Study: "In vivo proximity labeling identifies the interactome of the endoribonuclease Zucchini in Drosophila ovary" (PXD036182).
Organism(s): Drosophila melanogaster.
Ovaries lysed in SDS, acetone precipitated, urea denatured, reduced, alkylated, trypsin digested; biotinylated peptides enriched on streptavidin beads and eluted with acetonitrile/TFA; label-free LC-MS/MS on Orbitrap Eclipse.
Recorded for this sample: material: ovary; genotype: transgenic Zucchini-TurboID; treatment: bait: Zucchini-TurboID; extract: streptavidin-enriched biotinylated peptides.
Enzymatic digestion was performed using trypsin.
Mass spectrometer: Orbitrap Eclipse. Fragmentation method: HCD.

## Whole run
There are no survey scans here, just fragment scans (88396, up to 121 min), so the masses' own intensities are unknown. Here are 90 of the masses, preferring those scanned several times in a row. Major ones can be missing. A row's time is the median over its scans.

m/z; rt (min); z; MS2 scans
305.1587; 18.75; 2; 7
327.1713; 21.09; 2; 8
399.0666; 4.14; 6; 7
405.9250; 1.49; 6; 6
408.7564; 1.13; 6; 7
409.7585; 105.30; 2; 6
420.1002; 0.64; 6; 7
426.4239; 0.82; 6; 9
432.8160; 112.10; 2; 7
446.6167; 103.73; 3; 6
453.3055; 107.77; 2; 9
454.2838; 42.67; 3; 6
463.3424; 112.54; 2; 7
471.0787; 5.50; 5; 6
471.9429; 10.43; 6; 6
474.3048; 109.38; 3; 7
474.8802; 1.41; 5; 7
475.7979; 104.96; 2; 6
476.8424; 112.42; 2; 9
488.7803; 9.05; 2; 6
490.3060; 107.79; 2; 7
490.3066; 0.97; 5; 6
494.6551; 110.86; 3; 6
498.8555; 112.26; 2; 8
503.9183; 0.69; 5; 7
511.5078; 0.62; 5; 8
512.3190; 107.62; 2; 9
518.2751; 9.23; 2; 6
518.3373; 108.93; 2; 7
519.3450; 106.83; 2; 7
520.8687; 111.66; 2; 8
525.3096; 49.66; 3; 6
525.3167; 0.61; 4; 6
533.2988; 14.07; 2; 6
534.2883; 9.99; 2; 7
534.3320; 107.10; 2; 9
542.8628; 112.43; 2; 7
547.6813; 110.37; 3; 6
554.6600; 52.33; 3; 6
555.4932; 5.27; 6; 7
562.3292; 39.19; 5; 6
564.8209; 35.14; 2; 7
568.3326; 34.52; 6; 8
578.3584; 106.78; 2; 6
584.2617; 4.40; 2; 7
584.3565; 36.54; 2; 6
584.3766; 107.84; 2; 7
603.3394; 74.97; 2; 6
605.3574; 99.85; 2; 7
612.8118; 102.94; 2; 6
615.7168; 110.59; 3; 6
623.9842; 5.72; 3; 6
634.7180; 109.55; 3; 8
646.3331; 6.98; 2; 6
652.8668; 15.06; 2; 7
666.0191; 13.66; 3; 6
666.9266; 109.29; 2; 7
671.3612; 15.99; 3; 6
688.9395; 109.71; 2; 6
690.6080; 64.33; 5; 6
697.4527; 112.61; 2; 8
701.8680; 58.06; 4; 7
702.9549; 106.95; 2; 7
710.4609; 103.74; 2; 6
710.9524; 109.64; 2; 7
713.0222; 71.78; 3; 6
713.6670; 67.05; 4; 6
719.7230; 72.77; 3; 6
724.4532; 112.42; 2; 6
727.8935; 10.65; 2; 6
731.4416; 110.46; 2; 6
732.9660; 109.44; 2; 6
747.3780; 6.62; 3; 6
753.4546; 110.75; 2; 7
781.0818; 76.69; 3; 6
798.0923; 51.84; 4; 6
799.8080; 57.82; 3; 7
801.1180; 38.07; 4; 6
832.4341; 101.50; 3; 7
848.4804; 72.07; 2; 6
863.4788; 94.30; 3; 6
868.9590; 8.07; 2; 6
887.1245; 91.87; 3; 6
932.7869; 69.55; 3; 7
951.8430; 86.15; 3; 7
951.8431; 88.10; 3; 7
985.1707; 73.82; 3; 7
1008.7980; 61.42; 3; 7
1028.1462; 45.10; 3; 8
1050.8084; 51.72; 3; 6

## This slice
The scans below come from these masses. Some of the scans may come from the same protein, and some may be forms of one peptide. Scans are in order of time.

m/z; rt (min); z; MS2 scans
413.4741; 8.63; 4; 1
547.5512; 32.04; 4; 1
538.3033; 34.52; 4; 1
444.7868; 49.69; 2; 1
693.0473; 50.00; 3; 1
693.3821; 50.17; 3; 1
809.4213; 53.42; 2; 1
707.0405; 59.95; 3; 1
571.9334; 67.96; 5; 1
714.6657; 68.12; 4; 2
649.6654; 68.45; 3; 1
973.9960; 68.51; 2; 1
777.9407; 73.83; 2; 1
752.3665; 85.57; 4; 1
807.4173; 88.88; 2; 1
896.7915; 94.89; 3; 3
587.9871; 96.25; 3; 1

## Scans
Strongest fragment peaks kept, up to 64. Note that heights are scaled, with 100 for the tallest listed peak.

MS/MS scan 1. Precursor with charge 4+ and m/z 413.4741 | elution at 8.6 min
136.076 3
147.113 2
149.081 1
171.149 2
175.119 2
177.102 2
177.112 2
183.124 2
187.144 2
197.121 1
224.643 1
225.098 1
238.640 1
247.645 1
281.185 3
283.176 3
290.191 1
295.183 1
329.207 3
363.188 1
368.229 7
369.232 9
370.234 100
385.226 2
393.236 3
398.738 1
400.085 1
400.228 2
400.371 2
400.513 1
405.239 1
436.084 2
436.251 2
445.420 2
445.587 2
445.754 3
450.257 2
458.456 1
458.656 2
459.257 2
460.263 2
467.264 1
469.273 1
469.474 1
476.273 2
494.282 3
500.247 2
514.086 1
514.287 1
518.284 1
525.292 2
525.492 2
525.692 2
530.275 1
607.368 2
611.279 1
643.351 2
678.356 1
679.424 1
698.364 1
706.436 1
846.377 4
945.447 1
Matched peaks:
147.113 y1
197.121 b3(2+)
238.640 b4-18(2+)
247.645 b4(2+)
295.183 b5-18(2+)
363.188 y3
393.236 b3
476.273 b4-18
494.282 b4
500.247 y4
607.368 b5
611.279 y5-17
706.436 b6
846.377 y7
945.447 y8
Peptide matches:
1. RVHTIVVSMQHSEK (0.90)

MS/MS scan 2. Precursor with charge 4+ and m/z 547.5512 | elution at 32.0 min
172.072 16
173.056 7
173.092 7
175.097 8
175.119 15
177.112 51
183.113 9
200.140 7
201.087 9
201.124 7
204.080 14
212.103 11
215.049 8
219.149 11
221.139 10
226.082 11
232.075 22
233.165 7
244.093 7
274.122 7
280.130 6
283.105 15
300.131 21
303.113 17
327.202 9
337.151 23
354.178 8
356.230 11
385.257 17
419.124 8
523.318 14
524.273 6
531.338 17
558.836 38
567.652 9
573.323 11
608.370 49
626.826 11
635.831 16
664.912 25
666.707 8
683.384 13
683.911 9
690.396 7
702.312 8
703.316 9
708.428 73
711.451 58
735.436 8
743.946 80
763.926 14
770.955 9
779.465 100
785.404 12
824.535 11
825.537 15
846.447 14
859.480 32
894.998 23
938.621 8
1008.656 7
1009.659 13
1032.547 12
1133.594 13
Matched peaks:
172.072 b2
175.119 y1
183.113 SL-18 internal
201.124 SL internal
204.080 AC[Carbamidomethyl]-28 internal
232.075 AC[Carbamidomethyl] internal
283.105 b3-17
300.131 b3
303.113 AC[Carbamidomethyl]A internal
356.230 KLN internal
523.318 y8(2+)
558.836 y9(2+)
573.323 y15(3+)
608.370 y10(2+)
664.912 y11(2+)
708.428 y12(2+)
735.436 y13-17(2+)
743.946 y13(2+)
770.955 y14-17(2+)
779.465 y14(2+)
859.480 y15(2+)
894.998 y16(2+)
Peptide matches:
1. GNQVAC[Carbamidomethyl]AASLVAYKLNRPVR (0.99)
Likely interfering peptide: IC[Carbamidomethyl]EEVAIIPTKPLR (3+, m/z 546.98): b2 274.122, y3 385.257, b6 702.312, y6 711.451, y7 824.535, y9 1008.656

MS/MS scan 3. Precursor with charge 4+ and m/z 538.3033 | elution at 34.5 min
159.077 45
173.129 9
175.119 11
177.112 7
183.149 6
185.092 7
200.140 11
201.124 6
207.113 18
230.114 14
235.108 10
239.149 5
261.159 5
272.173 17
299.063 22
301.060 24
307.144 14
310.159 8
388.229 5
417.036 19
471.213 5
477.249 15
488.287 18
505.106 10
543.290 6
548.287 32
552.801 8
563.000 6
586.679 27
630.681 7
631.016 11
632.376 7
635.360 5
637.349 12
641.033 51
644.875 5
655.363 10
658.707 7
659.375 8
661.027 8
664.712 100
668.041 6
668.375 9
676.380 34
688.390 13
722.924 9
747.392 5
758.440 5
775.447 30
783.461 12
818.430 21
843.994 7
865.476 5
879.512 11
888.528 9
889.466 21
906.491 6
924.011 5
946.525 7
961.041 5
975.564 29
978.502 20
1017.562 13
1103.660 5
Matched peaks:
159.077 b2
173.129 SL-28 internal
200.140 AK internal
201.124 SL internal
207.113 AY-28 internal
230.114 b3
235.108 AY internal
307.144 y2
388.229 y7(2+)
477.249 y4
488.287 y9(2+)
548.287 y5
563.000 y15(3+)
586.679 y16(3+)
641.033 y17(3+)
664.712 y18(3+)
676.380 y6
775.447 y7
843.994 y15(2+)
879.512 y16(2+)
888.528 y8
961.041 y17(2+)
975.564 y9
1103.660 y10
Peptide matches:
1. SAAYAARWVAKSLVKAGLC[Carbamidomethyl]K (0.99)

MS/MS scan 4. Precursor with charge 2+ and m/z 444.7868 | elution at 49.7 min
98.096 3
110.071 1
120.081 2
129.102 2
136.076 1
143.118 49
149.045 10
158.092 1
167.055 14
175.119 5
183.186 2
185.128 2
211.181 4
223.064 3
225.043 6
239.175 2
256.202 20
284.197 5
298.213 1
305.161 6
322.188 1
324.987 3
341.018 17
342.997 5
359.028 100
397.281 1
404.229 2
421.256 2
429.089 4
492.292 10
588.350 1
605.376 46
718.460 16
Matched peaks:
120.081 immonium F
143.118 a1
158.092 y1-17
175.119 y1
185.128 LA internal
256.202 a2
284.197 b2
298.213 ILA internal
305.161 y2-17
322.188 y2
397.281 b3
404.229 y3-17
421.256 y3
492.292 y4
588.350 y5-17
605.376 y5
718.460 y6
Peptide matches:
1. [Carbamidomethyl]-IILAVFR (0.85)

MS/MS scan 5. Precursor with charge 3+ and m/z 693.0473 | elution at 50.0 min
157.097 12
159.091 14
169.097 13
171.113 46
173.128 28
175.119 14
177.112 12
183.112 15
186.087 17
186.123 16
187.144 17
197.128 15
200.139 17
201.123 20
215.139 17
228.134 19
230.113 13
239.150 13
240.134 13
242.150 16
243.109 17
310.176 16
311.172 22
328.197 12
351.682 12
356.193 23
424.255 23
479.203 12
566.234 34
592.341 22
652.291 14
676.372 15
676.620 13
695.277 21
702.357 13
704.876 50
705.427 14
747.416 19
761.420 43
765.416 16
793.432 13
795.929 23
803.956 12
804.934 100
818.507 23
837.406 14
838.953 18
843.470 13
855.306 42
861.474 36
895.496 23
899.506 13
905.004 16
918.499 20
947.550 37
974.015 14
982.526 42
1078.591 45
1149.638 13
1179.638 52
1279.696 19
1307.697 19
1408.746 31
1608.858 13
Matched peaks:
171.113 b2
173.128 LS-28 internal
183.112 LS-18 internal
186.087 AN internal
187.144 LT-28 internal
197.128 LT-18 internal
200.139 NL-28 internal
201.123 LS internal
215.139 LT internal
228.134 NL internal
230.113 TQ internal
242.150 b3
243.109 GAN internal
328.197 a4
356.193 b4
592.341 y5
704.876 y12(2+)
705.427 y6
761.420 y13(2+)
795.929 y14-18(2+)
804.934 y14(2+)
818.507 y7
861.474 y15(2+)
918.499 y16(2+)
947.550 y8
974.015 y18-17(2+)
982.526 y18(2+)
1078.591 y9
1179.638 y10
1307.697 y11
1408.746 y12
1608.858 y14
Peptide matches:
1. LGANLSLTQTMEIIRTTSK (0.99)
Likely interfering peptide: SPETILQKDTRLFFLQC[Carbamidomethyl]ESC[Carbamidomethyl]GSR (4+, m/z 693.84): y1 175.119, y4 479.203, y5 566.234, y6 695.277, y7 855.306

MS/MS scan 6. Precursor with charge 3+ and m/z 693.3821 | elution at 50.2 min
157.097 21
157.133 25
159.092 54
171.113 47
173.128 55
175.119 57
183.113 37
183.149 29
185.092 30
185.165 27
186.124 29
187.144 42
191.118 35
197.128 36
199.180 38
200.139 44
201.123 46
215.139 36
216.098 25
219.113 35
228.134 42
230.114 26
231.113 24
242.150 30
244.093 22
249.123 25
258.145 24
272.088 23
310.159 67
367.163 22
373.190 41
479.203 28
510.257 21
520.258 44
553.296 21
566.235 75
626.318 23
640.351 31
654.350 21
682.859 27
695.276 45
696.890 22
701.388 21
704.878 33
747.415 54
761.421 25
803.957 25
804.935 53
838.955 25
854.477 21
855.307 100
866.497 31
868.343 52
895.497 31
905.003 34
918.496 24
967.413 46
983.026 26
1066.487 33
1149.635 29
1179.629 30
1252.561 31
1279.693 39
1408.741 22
Matched peaks:
159.092 y3-18(2+)
171.113 b2
242.150 b3
654.350 y11(2+)
704.878 y12(2+)
761.421 y13(2+)
804.935 y14(2+)
918.496 y16(2+)
1179.629 y10
1408.741 y12
Peptide matches:
1. LGANLSLTQTMEIIRTTSK picked at isotope +1 (0.90)

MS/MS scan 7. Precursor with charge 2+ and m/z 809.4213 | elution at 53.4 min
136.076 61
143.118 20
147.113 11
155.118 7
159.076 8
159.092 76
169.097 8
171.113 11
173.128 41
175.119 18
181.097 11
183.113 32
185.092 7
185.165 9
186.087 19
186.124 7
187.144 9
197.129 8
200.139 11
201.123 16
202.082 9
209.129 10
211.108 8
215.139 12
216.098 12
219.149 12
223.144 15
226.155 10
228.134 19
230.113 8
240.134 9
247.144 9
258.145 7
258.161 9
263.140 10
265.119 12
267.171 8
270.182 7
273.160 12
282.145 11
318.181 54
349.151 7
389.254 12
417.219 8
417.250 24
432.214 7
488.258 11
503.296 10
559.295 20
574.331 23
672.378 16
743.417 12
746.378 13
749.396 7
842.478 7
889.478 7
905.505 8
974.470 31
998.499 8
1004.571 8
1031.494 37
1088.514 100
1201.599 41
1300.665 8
Matched peaks:
143.118 a2
171.113 b2
175.119 y1
228.134 IGG internal
270.182 VIG internal
318.181 b3
389.254 a4
417.250 b4
503.296 y5
574.331 y6
746.378 y8
974.470 y10
1031.494 y11
1088.514 y12
1201.599 y13
1300.665 y14
Peptide matches:
1. GLFVIGGPMGDAGLTGR (0.99)

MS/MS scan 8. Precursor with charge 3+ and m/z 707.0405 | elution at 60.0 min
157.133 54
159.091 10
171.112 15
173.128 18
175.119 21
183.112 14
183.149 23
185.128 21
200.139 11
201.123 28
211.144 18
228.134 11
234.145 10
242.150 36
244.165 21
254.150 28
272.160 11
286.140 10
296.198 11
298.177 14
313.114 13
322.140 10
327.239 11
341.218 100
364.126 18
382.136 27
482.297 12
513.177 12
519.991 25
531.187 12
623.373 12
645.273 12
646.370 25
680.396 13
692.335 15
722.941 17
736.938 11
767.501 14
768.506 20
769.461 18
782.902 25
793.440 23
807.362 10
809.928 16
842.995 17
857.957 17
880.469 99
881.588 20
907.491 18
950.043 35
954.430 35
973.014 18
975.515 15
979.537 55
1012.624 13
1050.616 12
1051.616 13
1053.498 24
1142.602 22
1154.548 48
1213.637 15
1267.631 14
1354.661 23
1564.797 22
Matched peaks:
157.133 a2
185.128 b2
242.150 b3
298.177 PLS internal
322.140 YGT internal
692.335 y6
782.902 y14(2+)
807.362 y7
954.430 y8
1053.498 y9
1154.548 y10
1267.631 y11
1354.661 y12
1564.797 y14
Peptide matches:
1. AIGLAEPLSITVFDYGTSHK (0.98)

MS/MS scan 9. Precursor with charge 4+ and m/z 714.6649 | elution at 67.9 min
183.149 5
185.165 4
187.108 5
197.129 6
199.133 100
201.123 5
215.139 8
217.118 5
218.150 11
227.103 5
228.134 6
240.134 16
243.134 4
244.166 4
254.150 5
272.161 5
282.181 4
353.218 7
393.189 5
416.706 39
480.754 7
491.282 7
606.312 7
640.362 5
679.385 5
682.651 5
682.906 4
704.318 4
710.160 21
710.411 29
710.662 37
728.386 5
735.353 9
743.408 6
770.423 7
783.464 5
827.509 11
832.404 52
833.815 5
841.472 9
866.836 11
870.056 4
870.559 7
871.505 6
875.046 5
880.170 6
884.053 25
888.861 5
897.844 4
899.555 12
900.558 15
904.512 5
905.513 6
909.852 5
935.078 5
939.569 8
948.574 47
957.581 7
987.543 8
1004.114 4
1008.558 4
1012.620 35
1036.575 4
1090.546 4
Matched peaks:
187.108 SV internal
201.123 y2-17
215.139 IE-28 internal
218.150 y2
227.103 PE internal
228.134 NL internal
240.134 b2-18
243.134 IE internal
416.706 y8(2+)
480.754 y9(2+)
491.282 y5
606.312 y6
710.160 precursor-18(4+)
710.411 precursor-18(4+) 13C
710.662 precursor-18(4+) 13C2
735.353 y7
827.509 b14(2+)
832.404 y8
833.815 y22(3+)
866.836 y23(3+)
875.046 b15-18(2+)
880.170 b23(3+)
884.053 b15(2+)
939.569 b16-18(2+)
948.574 b16(2+)
1004.114 b17-17(2+)
1008.558 y18(2+)
1012.620 b17(2+)
Peptide matches:
1. EKVTRIILAVFRNLIEKPEDSSVAK (0.99)

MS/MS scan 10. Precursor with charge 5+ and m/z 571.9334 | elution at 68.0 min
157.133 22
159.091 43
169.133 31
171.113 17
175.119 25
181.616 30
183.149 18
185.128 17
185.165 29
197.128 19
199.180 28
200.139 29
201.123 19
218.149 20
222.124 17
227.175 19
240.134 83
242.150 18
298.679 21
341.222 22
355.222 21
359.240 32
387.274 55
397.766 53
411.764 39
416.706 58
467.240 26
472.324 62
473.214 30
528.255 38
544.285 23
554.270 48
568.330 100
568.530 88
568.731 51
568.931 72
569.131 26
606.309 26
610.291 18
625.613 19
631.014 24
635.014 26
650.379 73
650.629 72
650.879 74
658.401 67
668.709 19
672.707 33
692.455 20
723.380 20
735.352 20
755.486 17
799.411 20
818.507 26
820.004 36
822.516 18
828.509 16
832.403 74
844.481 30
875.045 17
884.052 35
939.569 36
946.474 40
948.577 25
Same neutral mass as scan 9, at another charge and at about the same time. The peaks in common include that scan's b15(2+), b16(2+), y2, y6, y7, y8 and y8(2+).
Matched peaks:
200.139 y2-18
201.123 y2-17
218.149 y2
240.134 b2-18
298.679 b5-18(2+)
355.222 b6-18(2+)
411.764 b7-18(2+)
416.706 y8(2+)
568.330 precursor-18(5+)
568.530 precursor-17(5+)
568.731 precursor-17(5+) 13C
568.931 precursor-17(5+) 13C2
569.131 precursor-17(5+) 13C3
606.309 y6
635.014 y17(3+)
672.707 y18(3+)
735.352 y7
818.507 b14-18(2+)
822.516 b7-18
832.403 y8
875.045 b15-18(2+)
884.052 b15(2+)
939.569 b16-18(2+)
948.577 b16(2+)
Peptide matches:
1. EKVTRIILAVFRNLIEKPEDSSVAK (0.90)

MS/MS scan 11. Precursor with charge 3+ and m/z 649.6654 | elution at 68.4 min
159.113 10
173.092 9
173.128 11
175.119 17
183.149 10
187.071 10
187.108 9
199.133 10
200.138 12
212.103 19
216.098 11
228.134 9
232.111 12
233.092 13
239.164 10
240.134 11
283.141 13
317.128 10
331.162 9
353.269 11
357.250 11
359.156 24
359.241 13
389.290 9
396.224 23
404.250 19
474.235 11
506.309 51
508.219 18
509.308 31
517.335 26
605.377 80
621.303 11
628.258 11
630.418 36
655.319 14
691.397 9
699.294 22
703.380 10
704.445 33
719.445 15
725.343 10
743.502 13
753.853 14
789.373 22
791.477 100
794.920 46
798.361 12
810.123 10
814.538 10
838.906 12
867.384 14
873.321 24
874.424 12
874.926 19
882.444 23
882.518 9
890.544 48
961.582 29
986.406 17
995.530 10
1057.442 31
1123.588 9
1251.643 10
Matched peaks:
159.113 VS-28 internal
173.092 b2
175.119 y1
187.071 GE internal
187.108 VS internal
212.103 b3-18
331.162 a4
359.156 b4
359.241 y3
506.309 y4
605.377 y5
628.258 PPC[Carbamidomethyl]C[Carbamidomethyl]L internal
699.294 PPC[Carbamidomethyl]C[Carbamidomethyl]LA internal
704.445 y6
791.477 y7
794.920 y14(2+)
873.321 b8
890.544 y8
961.582 y9
986.406 b9
1057.442 b10
Peptide matches:
1. ATGEPPC[Carbamidomethyl]C[Carbamidomethyl]LAVSVVFALR (0.99)

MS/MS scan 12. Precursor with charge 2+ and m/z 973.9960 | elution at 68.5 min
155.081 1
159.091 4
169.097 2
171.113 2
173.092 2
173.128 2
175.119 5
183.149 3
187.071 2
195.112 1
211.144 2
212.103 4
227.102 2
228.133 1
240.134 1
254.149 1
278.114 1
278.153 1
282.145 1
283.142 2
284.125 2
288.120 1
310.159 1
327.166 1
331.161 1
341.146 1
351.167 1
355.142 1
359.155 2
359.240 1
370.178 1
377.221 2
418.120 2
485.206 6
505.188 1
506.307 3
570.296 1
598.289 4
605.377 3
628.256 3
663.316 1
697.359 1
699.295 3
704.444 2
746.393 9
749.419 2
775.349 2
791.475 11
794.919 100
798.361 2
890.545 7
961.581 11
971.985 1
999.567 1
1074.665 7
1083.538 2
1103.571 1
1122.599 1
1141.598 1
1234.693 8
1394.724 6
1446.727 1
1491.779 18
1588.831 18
Same neutral mass as scan 11, at another charge and at about the same time. Shared peaks include scan 11's y3, y4, y5, y6, y7, y8, y9 and y14(2+).
Matched peaks:
155.081 b2-18
171.113 AV internal
173.092 b2
175.119 y1
187.071 GE internal
195.112 PP internal
212.103 b3-18
227.102 EP internal
284.125 GEP internal
288.120 TGE internal
331.161 a4
341.146 b4-18
355.142 PPC[Carbamidomethyl] internal
359.155 b4
359.240 y3
418.120 PC[Carbamidomethyl]C[Carbamidomethyl] internal
505.188 C[Carbamidomethyl]C[Carbamidomethyl]LA internal
506.307 y4
605.377 y5
628.256 PPC[Carbamidomethyl]C[Carbamidomethyl]L internal
699.295 PPC[Carbamidomethyl]C[Carbamidomethyl]LA internal
704.444 y6
746.393 y13(2+)
791.475 y7
794.919 y14(2+)
890.545 y8
961.581 y9
1074.665 y10
1234.693 y11
1394.724 y12
1491.779 y13
1588.831 y14
Peptide matches:
1. ATGEPPC[Carbamidomethyl]C[Carbamidomethyl]LAVSVVFALR (0.99)

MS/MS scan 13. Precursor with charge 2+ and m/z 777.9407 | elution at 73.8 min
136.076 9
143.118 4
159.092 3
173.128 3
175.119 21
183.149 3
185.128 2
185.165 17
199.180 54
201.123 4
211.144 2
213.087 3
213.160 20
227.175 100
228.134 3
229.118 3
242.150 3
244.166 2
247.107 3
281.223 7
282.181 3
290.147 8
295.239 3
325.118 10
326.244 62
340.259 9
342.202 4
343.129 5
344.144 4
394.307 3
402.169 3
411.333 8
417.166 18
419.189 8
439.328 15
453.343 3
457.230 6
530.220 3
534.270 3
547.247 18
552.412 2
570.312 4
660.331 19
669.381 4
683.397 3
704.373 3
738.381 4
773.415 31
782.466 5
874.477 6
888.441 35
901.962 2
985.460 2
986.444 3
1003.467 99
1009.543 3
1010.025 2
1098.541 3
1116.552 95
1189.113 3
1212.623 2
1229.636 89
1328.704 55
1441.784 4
Matched peaks:
175.119 y1
185.165 LV-28 internal
199.180 a2
201.123 LD-28 internal
213.160 LV internal
227.175 b2
229.118 LD internal
242.150 LQ internal
290.147 y2
326.244 b3
342.202 LLD internal
344.144 LDD internal
411.333 a4
419.189 y3
439.328 b4
457.230 LLDD internal
530.220 y4-17
547.247 y4
552.412 b5
660.331 y5
773.415 y6
782.466 b7
888.441 y7
985.460 y8-18
986.444 y8-17
1003.467 y8
1098.541 y9-18
1116.552 y9
1229.636 y10
1328.704 y11
1441.784 y12
Peptide matches:
1. ILVLLDDLLQEDR (0.99)

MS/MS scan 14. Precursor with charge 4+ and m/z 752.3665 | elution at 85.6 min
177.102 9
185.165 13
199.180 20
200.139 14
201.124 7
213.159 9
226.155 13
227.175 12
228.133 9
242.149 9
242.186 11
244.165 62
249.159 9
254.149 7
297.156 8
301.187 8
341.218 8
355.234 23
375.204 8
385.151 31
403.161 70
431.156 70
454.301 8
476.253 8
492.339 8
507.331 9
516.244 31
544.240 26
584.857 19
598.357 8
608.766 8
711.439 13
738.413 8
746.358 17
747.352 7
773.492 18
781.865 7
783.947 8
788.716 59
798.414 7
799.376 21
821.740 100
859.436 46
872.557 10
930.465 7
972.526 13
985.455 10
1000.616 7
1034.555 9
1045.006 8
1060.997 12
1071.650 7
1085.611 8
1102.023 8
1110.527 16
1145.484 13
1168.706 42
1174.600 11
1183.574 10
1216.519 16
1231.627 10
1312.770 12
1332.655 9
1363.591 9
Matched peaks:
185.165 IV-28 internal
199.180 IL-28 internal
200.139 AK internal
213.159 IV internal
226.155 y2-18
227.175 IL internal
244.165 y2
375.204 y3
403.161 a4
431.156 b4
476.253 y4
516.244 a5
544.240 b5
608.766 y10(2+)
781.865 y13(2+)
788.716 y20(3+)
799.376 y7
821.740 y21(3+)
859.436 y22(3+)
985.455 y8
1145.484 y9
1216.519 y10
1363.591 y11
Peptide matches:
1. [Gln->pyro-Glu]-QDGFIVNMSSRILAKFAC[Carbamidomethyl]WGHETMPK (0.99)

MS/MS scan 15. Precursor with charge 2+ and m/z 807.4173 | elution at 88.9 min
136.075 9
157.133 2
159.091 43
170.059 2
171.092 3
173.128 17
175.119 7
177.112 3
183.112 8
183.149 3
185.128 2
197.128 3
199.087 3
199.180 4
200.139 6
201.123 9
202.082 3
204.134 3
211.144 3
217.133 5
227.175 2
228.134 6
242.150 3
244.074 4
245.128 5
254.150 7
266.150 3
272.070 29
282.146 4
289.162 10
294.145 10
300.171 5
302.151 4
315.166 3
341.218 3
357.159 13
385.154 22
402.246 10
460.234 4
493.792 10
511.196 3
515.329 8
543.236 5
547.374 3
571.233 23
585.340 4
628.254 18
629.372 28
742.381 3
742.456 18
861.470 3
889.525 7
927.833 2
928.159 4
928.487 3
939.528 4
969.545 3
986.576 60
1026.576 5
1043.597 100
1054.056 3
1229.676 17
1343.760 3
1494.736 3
Matched peaks:
159.091 immonium W
175.119 y1
199.180 LL-28 internal
200.139 LN-28 internal
217.133 PF-28 internal
227.175 LL internal
228.134 LN internal
244.074 a2
245.128 PF internal
272.070 b2
289.162 y2
300.171 IW internal
302.151 GPF internal
341.218 LNL internal
357.159 a3
385.154 b3
402.246 y3
493.792 y8(2+)
515.329 y4
543.236 a4
571.233 b4
585.340 PFLNL internal
628.254 b5
629.372 y5
742.456 y6
889.525 y7
969.545 y8-17
986.576 y8
1026.576 y9-17
1043.597 y9
1229.676 y10
Peptide matches:
1. [Gln->pyro-Glu]-QC[Carbamidomethyl]IWGPFLNLLNR (0.99)

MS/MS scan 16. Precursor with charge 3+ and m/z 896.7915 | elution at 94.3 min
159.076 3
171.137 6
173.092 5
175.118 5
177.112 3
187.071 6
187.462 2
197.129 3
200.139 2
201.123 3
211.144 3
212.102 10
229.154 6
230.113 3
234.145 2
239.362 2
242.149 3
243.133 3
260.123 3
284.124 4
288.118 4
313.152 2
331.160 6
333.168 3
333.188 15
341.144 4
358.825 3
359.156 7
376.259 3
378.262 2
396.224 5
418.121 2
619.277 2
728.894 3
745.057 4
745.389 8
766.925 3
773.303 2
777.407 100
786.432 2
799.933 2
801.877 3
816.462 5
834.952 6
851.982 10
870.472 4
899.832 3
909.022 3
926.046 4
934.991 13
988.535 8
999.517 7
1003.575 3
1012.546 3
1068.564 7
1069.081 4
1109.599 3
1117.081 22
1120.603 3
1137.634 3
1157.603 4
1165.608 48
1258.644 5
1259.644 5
Against scan 12, this peptide measures about 741.38 Da heavier. Recurring here: that scan's b2, b4 and y1. Moved by the same mass, divided by the ion's charge: scan 12's y13(2+) to 1117.081 (y20(2+) here), y14(2+) to 1165.608 (y21(2+) here).
Matched peaks:
173.092 b2
175.118 y1
212.102 b3-18
230.113 b3
284.124 GEP internal
288.118 TGE internal
331.160 a4
333.188 y3
341.144 b4-18
359.156 b4
418.121 PC[Carbamidomethyl]C[Carbamidomethyl] internal
766.925 y14(2+)
816.462 y15(2+)
851.982 y16(2+)
988.535 y18(2+)
1012.546 y9-17
1068.564 y19(2+)
1117.081 y20(2+)
1165.608 y21(2+)
1258.644 y23(2+)
Peptide matches:
1. ATGEPPC[Carbamidomethyl]C[Carbamidomethyl]LAVSVVFALRQALDSAR (0.90)

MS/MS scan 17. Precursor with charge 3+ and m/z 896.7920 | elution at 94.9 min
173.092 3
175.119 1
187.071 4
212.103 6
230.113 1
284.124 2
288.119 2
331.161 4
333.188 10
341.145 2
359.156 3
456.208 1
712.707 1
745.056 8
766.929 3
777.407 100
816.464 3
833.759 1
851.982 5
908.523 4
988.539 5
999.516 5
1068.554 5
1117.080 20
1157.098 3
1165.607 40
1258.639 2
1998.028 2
The same precursor as scan 16. Recurring here: scan 16's y14(2+), y15(2+), y16(2+), y18(2+), y19(2+), y20(2+), y21(2+) and y23(2+).
Matched peaks:
173.092 b2
175.119 y1
187.071 GE internal
212.103 b3-18
230.113 b3
284.124 GEP internal
288.119 TGE internal
331.161 a4
333.188 y3
341.145 b4-18
359.156 b4
456.208 b5
766.929 y14(2+)
816.464 y15(2+)
851.982 y16(2+)
908.523 y17(2+)
988.539 y18(2+)
1068.554 y19(2+)
1117.080 y20(2+)
1157.098 y21-17(2+)
1165.607 y21(2+)
1258.639 y23(2+)
Peptide matches:
1. ATGEPPC[Carbamidomethyl]C[Carbamidomethyl]LAVSVVFALRQALDSAR (0.99)

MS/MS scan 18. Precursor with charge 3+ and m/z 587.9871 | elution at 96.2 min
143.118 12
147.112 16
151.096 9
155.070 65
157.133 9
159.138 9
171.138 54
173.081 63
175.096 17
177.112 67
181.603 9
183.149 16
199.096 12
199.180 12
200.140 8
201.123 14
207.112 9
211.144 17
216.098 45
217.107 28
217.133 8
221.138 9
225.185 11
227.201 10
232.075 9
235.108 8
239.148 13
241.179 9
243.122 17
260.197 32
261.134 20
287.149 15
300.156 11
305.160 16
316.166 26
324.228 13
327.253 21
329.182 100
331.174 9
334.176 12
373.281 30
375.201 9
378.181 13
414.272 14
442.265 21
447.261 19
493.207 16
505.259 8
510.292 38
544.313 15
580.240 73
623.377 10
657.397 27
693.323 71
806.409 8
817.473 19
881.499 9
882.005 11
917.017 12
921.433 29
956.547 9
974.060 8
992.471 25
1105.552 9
Matched peaks:
147.112 y1
200.140 y2-18
201.123 y2-17
207.112 a2
235.108 b2
300.156 LAD internal
316.166 b3-18
324.228 IPI internal
334.176 b3
378.181 y3
447.261 b4
493.207 y4
510.292 PILAD internal
544.313 b5
580.240 y5
623.377 PILADI internal
657.397 b6
693.323 y6
806.409 y7
921.433 y8
956.547 b9
992.471 y9
1105.552 y10
Peptide matches:
1. FSVIPILADILSDC[Carbamidomethyl]AK (0.99)

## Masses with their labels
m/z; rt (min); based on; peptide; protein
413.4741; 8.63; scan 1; RVHTIVVSMQHSEK; Sams
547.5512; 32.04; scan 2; GNQVAC[Carbamidomethyl]AASLVAYKLNRPVR; RE51958p (Q86NS1)
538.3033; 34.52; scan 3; SAAYAARWVAKSLVKAGLC[Carbamidomethyl]K; Sams
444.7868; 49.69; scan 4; [Carbamidomethyl]-IILAVFR; VhaSFD
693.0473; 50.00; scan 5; LGANLSLTQTMEIIRTTSK; RE51958p (Q86NS1)
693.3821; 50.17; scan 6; LGANLSLTQTMEIIRTTSK picked at isotope +1; RE51958p (Q86NS1)
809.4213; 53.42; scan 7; GLFVIGGPMGDAGLTGR; Sams
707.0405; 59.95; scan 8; AIGLAEPLSITVFDYGTSHK; Sams
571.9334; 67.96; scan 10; EKVTRIILAVFRNLIEKPEDSSVAK; VhaSFD
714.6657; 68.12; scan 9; EKVTRIILAVFRNLIEKPEDSSVAK; VhaSFD
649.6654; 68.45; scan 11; ATGEPPC[Carbamidomethyl]C[Carbamidomethyl]LAVSVVFALR; RE51958p (Q86NS1)
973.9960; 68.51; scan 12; ATGEPPC[Carbamidomethyl]C[Carbamidomethyl]LAVSVVFALR; RE51958p (Q86NS1)
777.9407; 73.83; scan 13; ILVLLDDLLQEDR; VhaSFD
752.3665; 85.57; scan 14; [Gln->pyro-Glu]-QDGFIVNMSSRILAKFAC[Carbamidomethyl]WGHETMPK; VhaSFD
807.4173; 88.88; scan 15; [Gln->pyro-Glu]-QC[Carbamidomethyl]IWGPFLNLLNR; VhaSFD
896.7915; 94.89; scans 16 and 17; ATGEPPC[Carbamidomethyl]C[Carbamidomethyl]LAVSVVFALRQALDSAR; RE51958p (Q86NS1)
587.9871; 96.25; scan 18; FSVIPILADILSDC[Carbamidomethyl]AK; VhaSFD

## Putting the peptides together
- Scans 1, 3, 7 and 8: 4 peptides of S-adenosylmethionine synthase (Sams, P40320). These scans cover residues 210-223, 259-275, 304-323 and 332-351 of its 408 residues.
- Scans 2, 5, 6, 11, 12, 16 and 17: 4 peptides of RE51958p (CG6045, Q86NS1). These scans cover residues 268-286, 767-786 and 1195-1219 of its 1254 residues.
- Scans 4, 9, 10, 13, 14, 15 and 18: 6 peptides of V-type proton ATPase subunit H (VhaSFD, Q9V3J1). These scans cover residues 90-102, 117-155 and 242-282 of its 468 residues.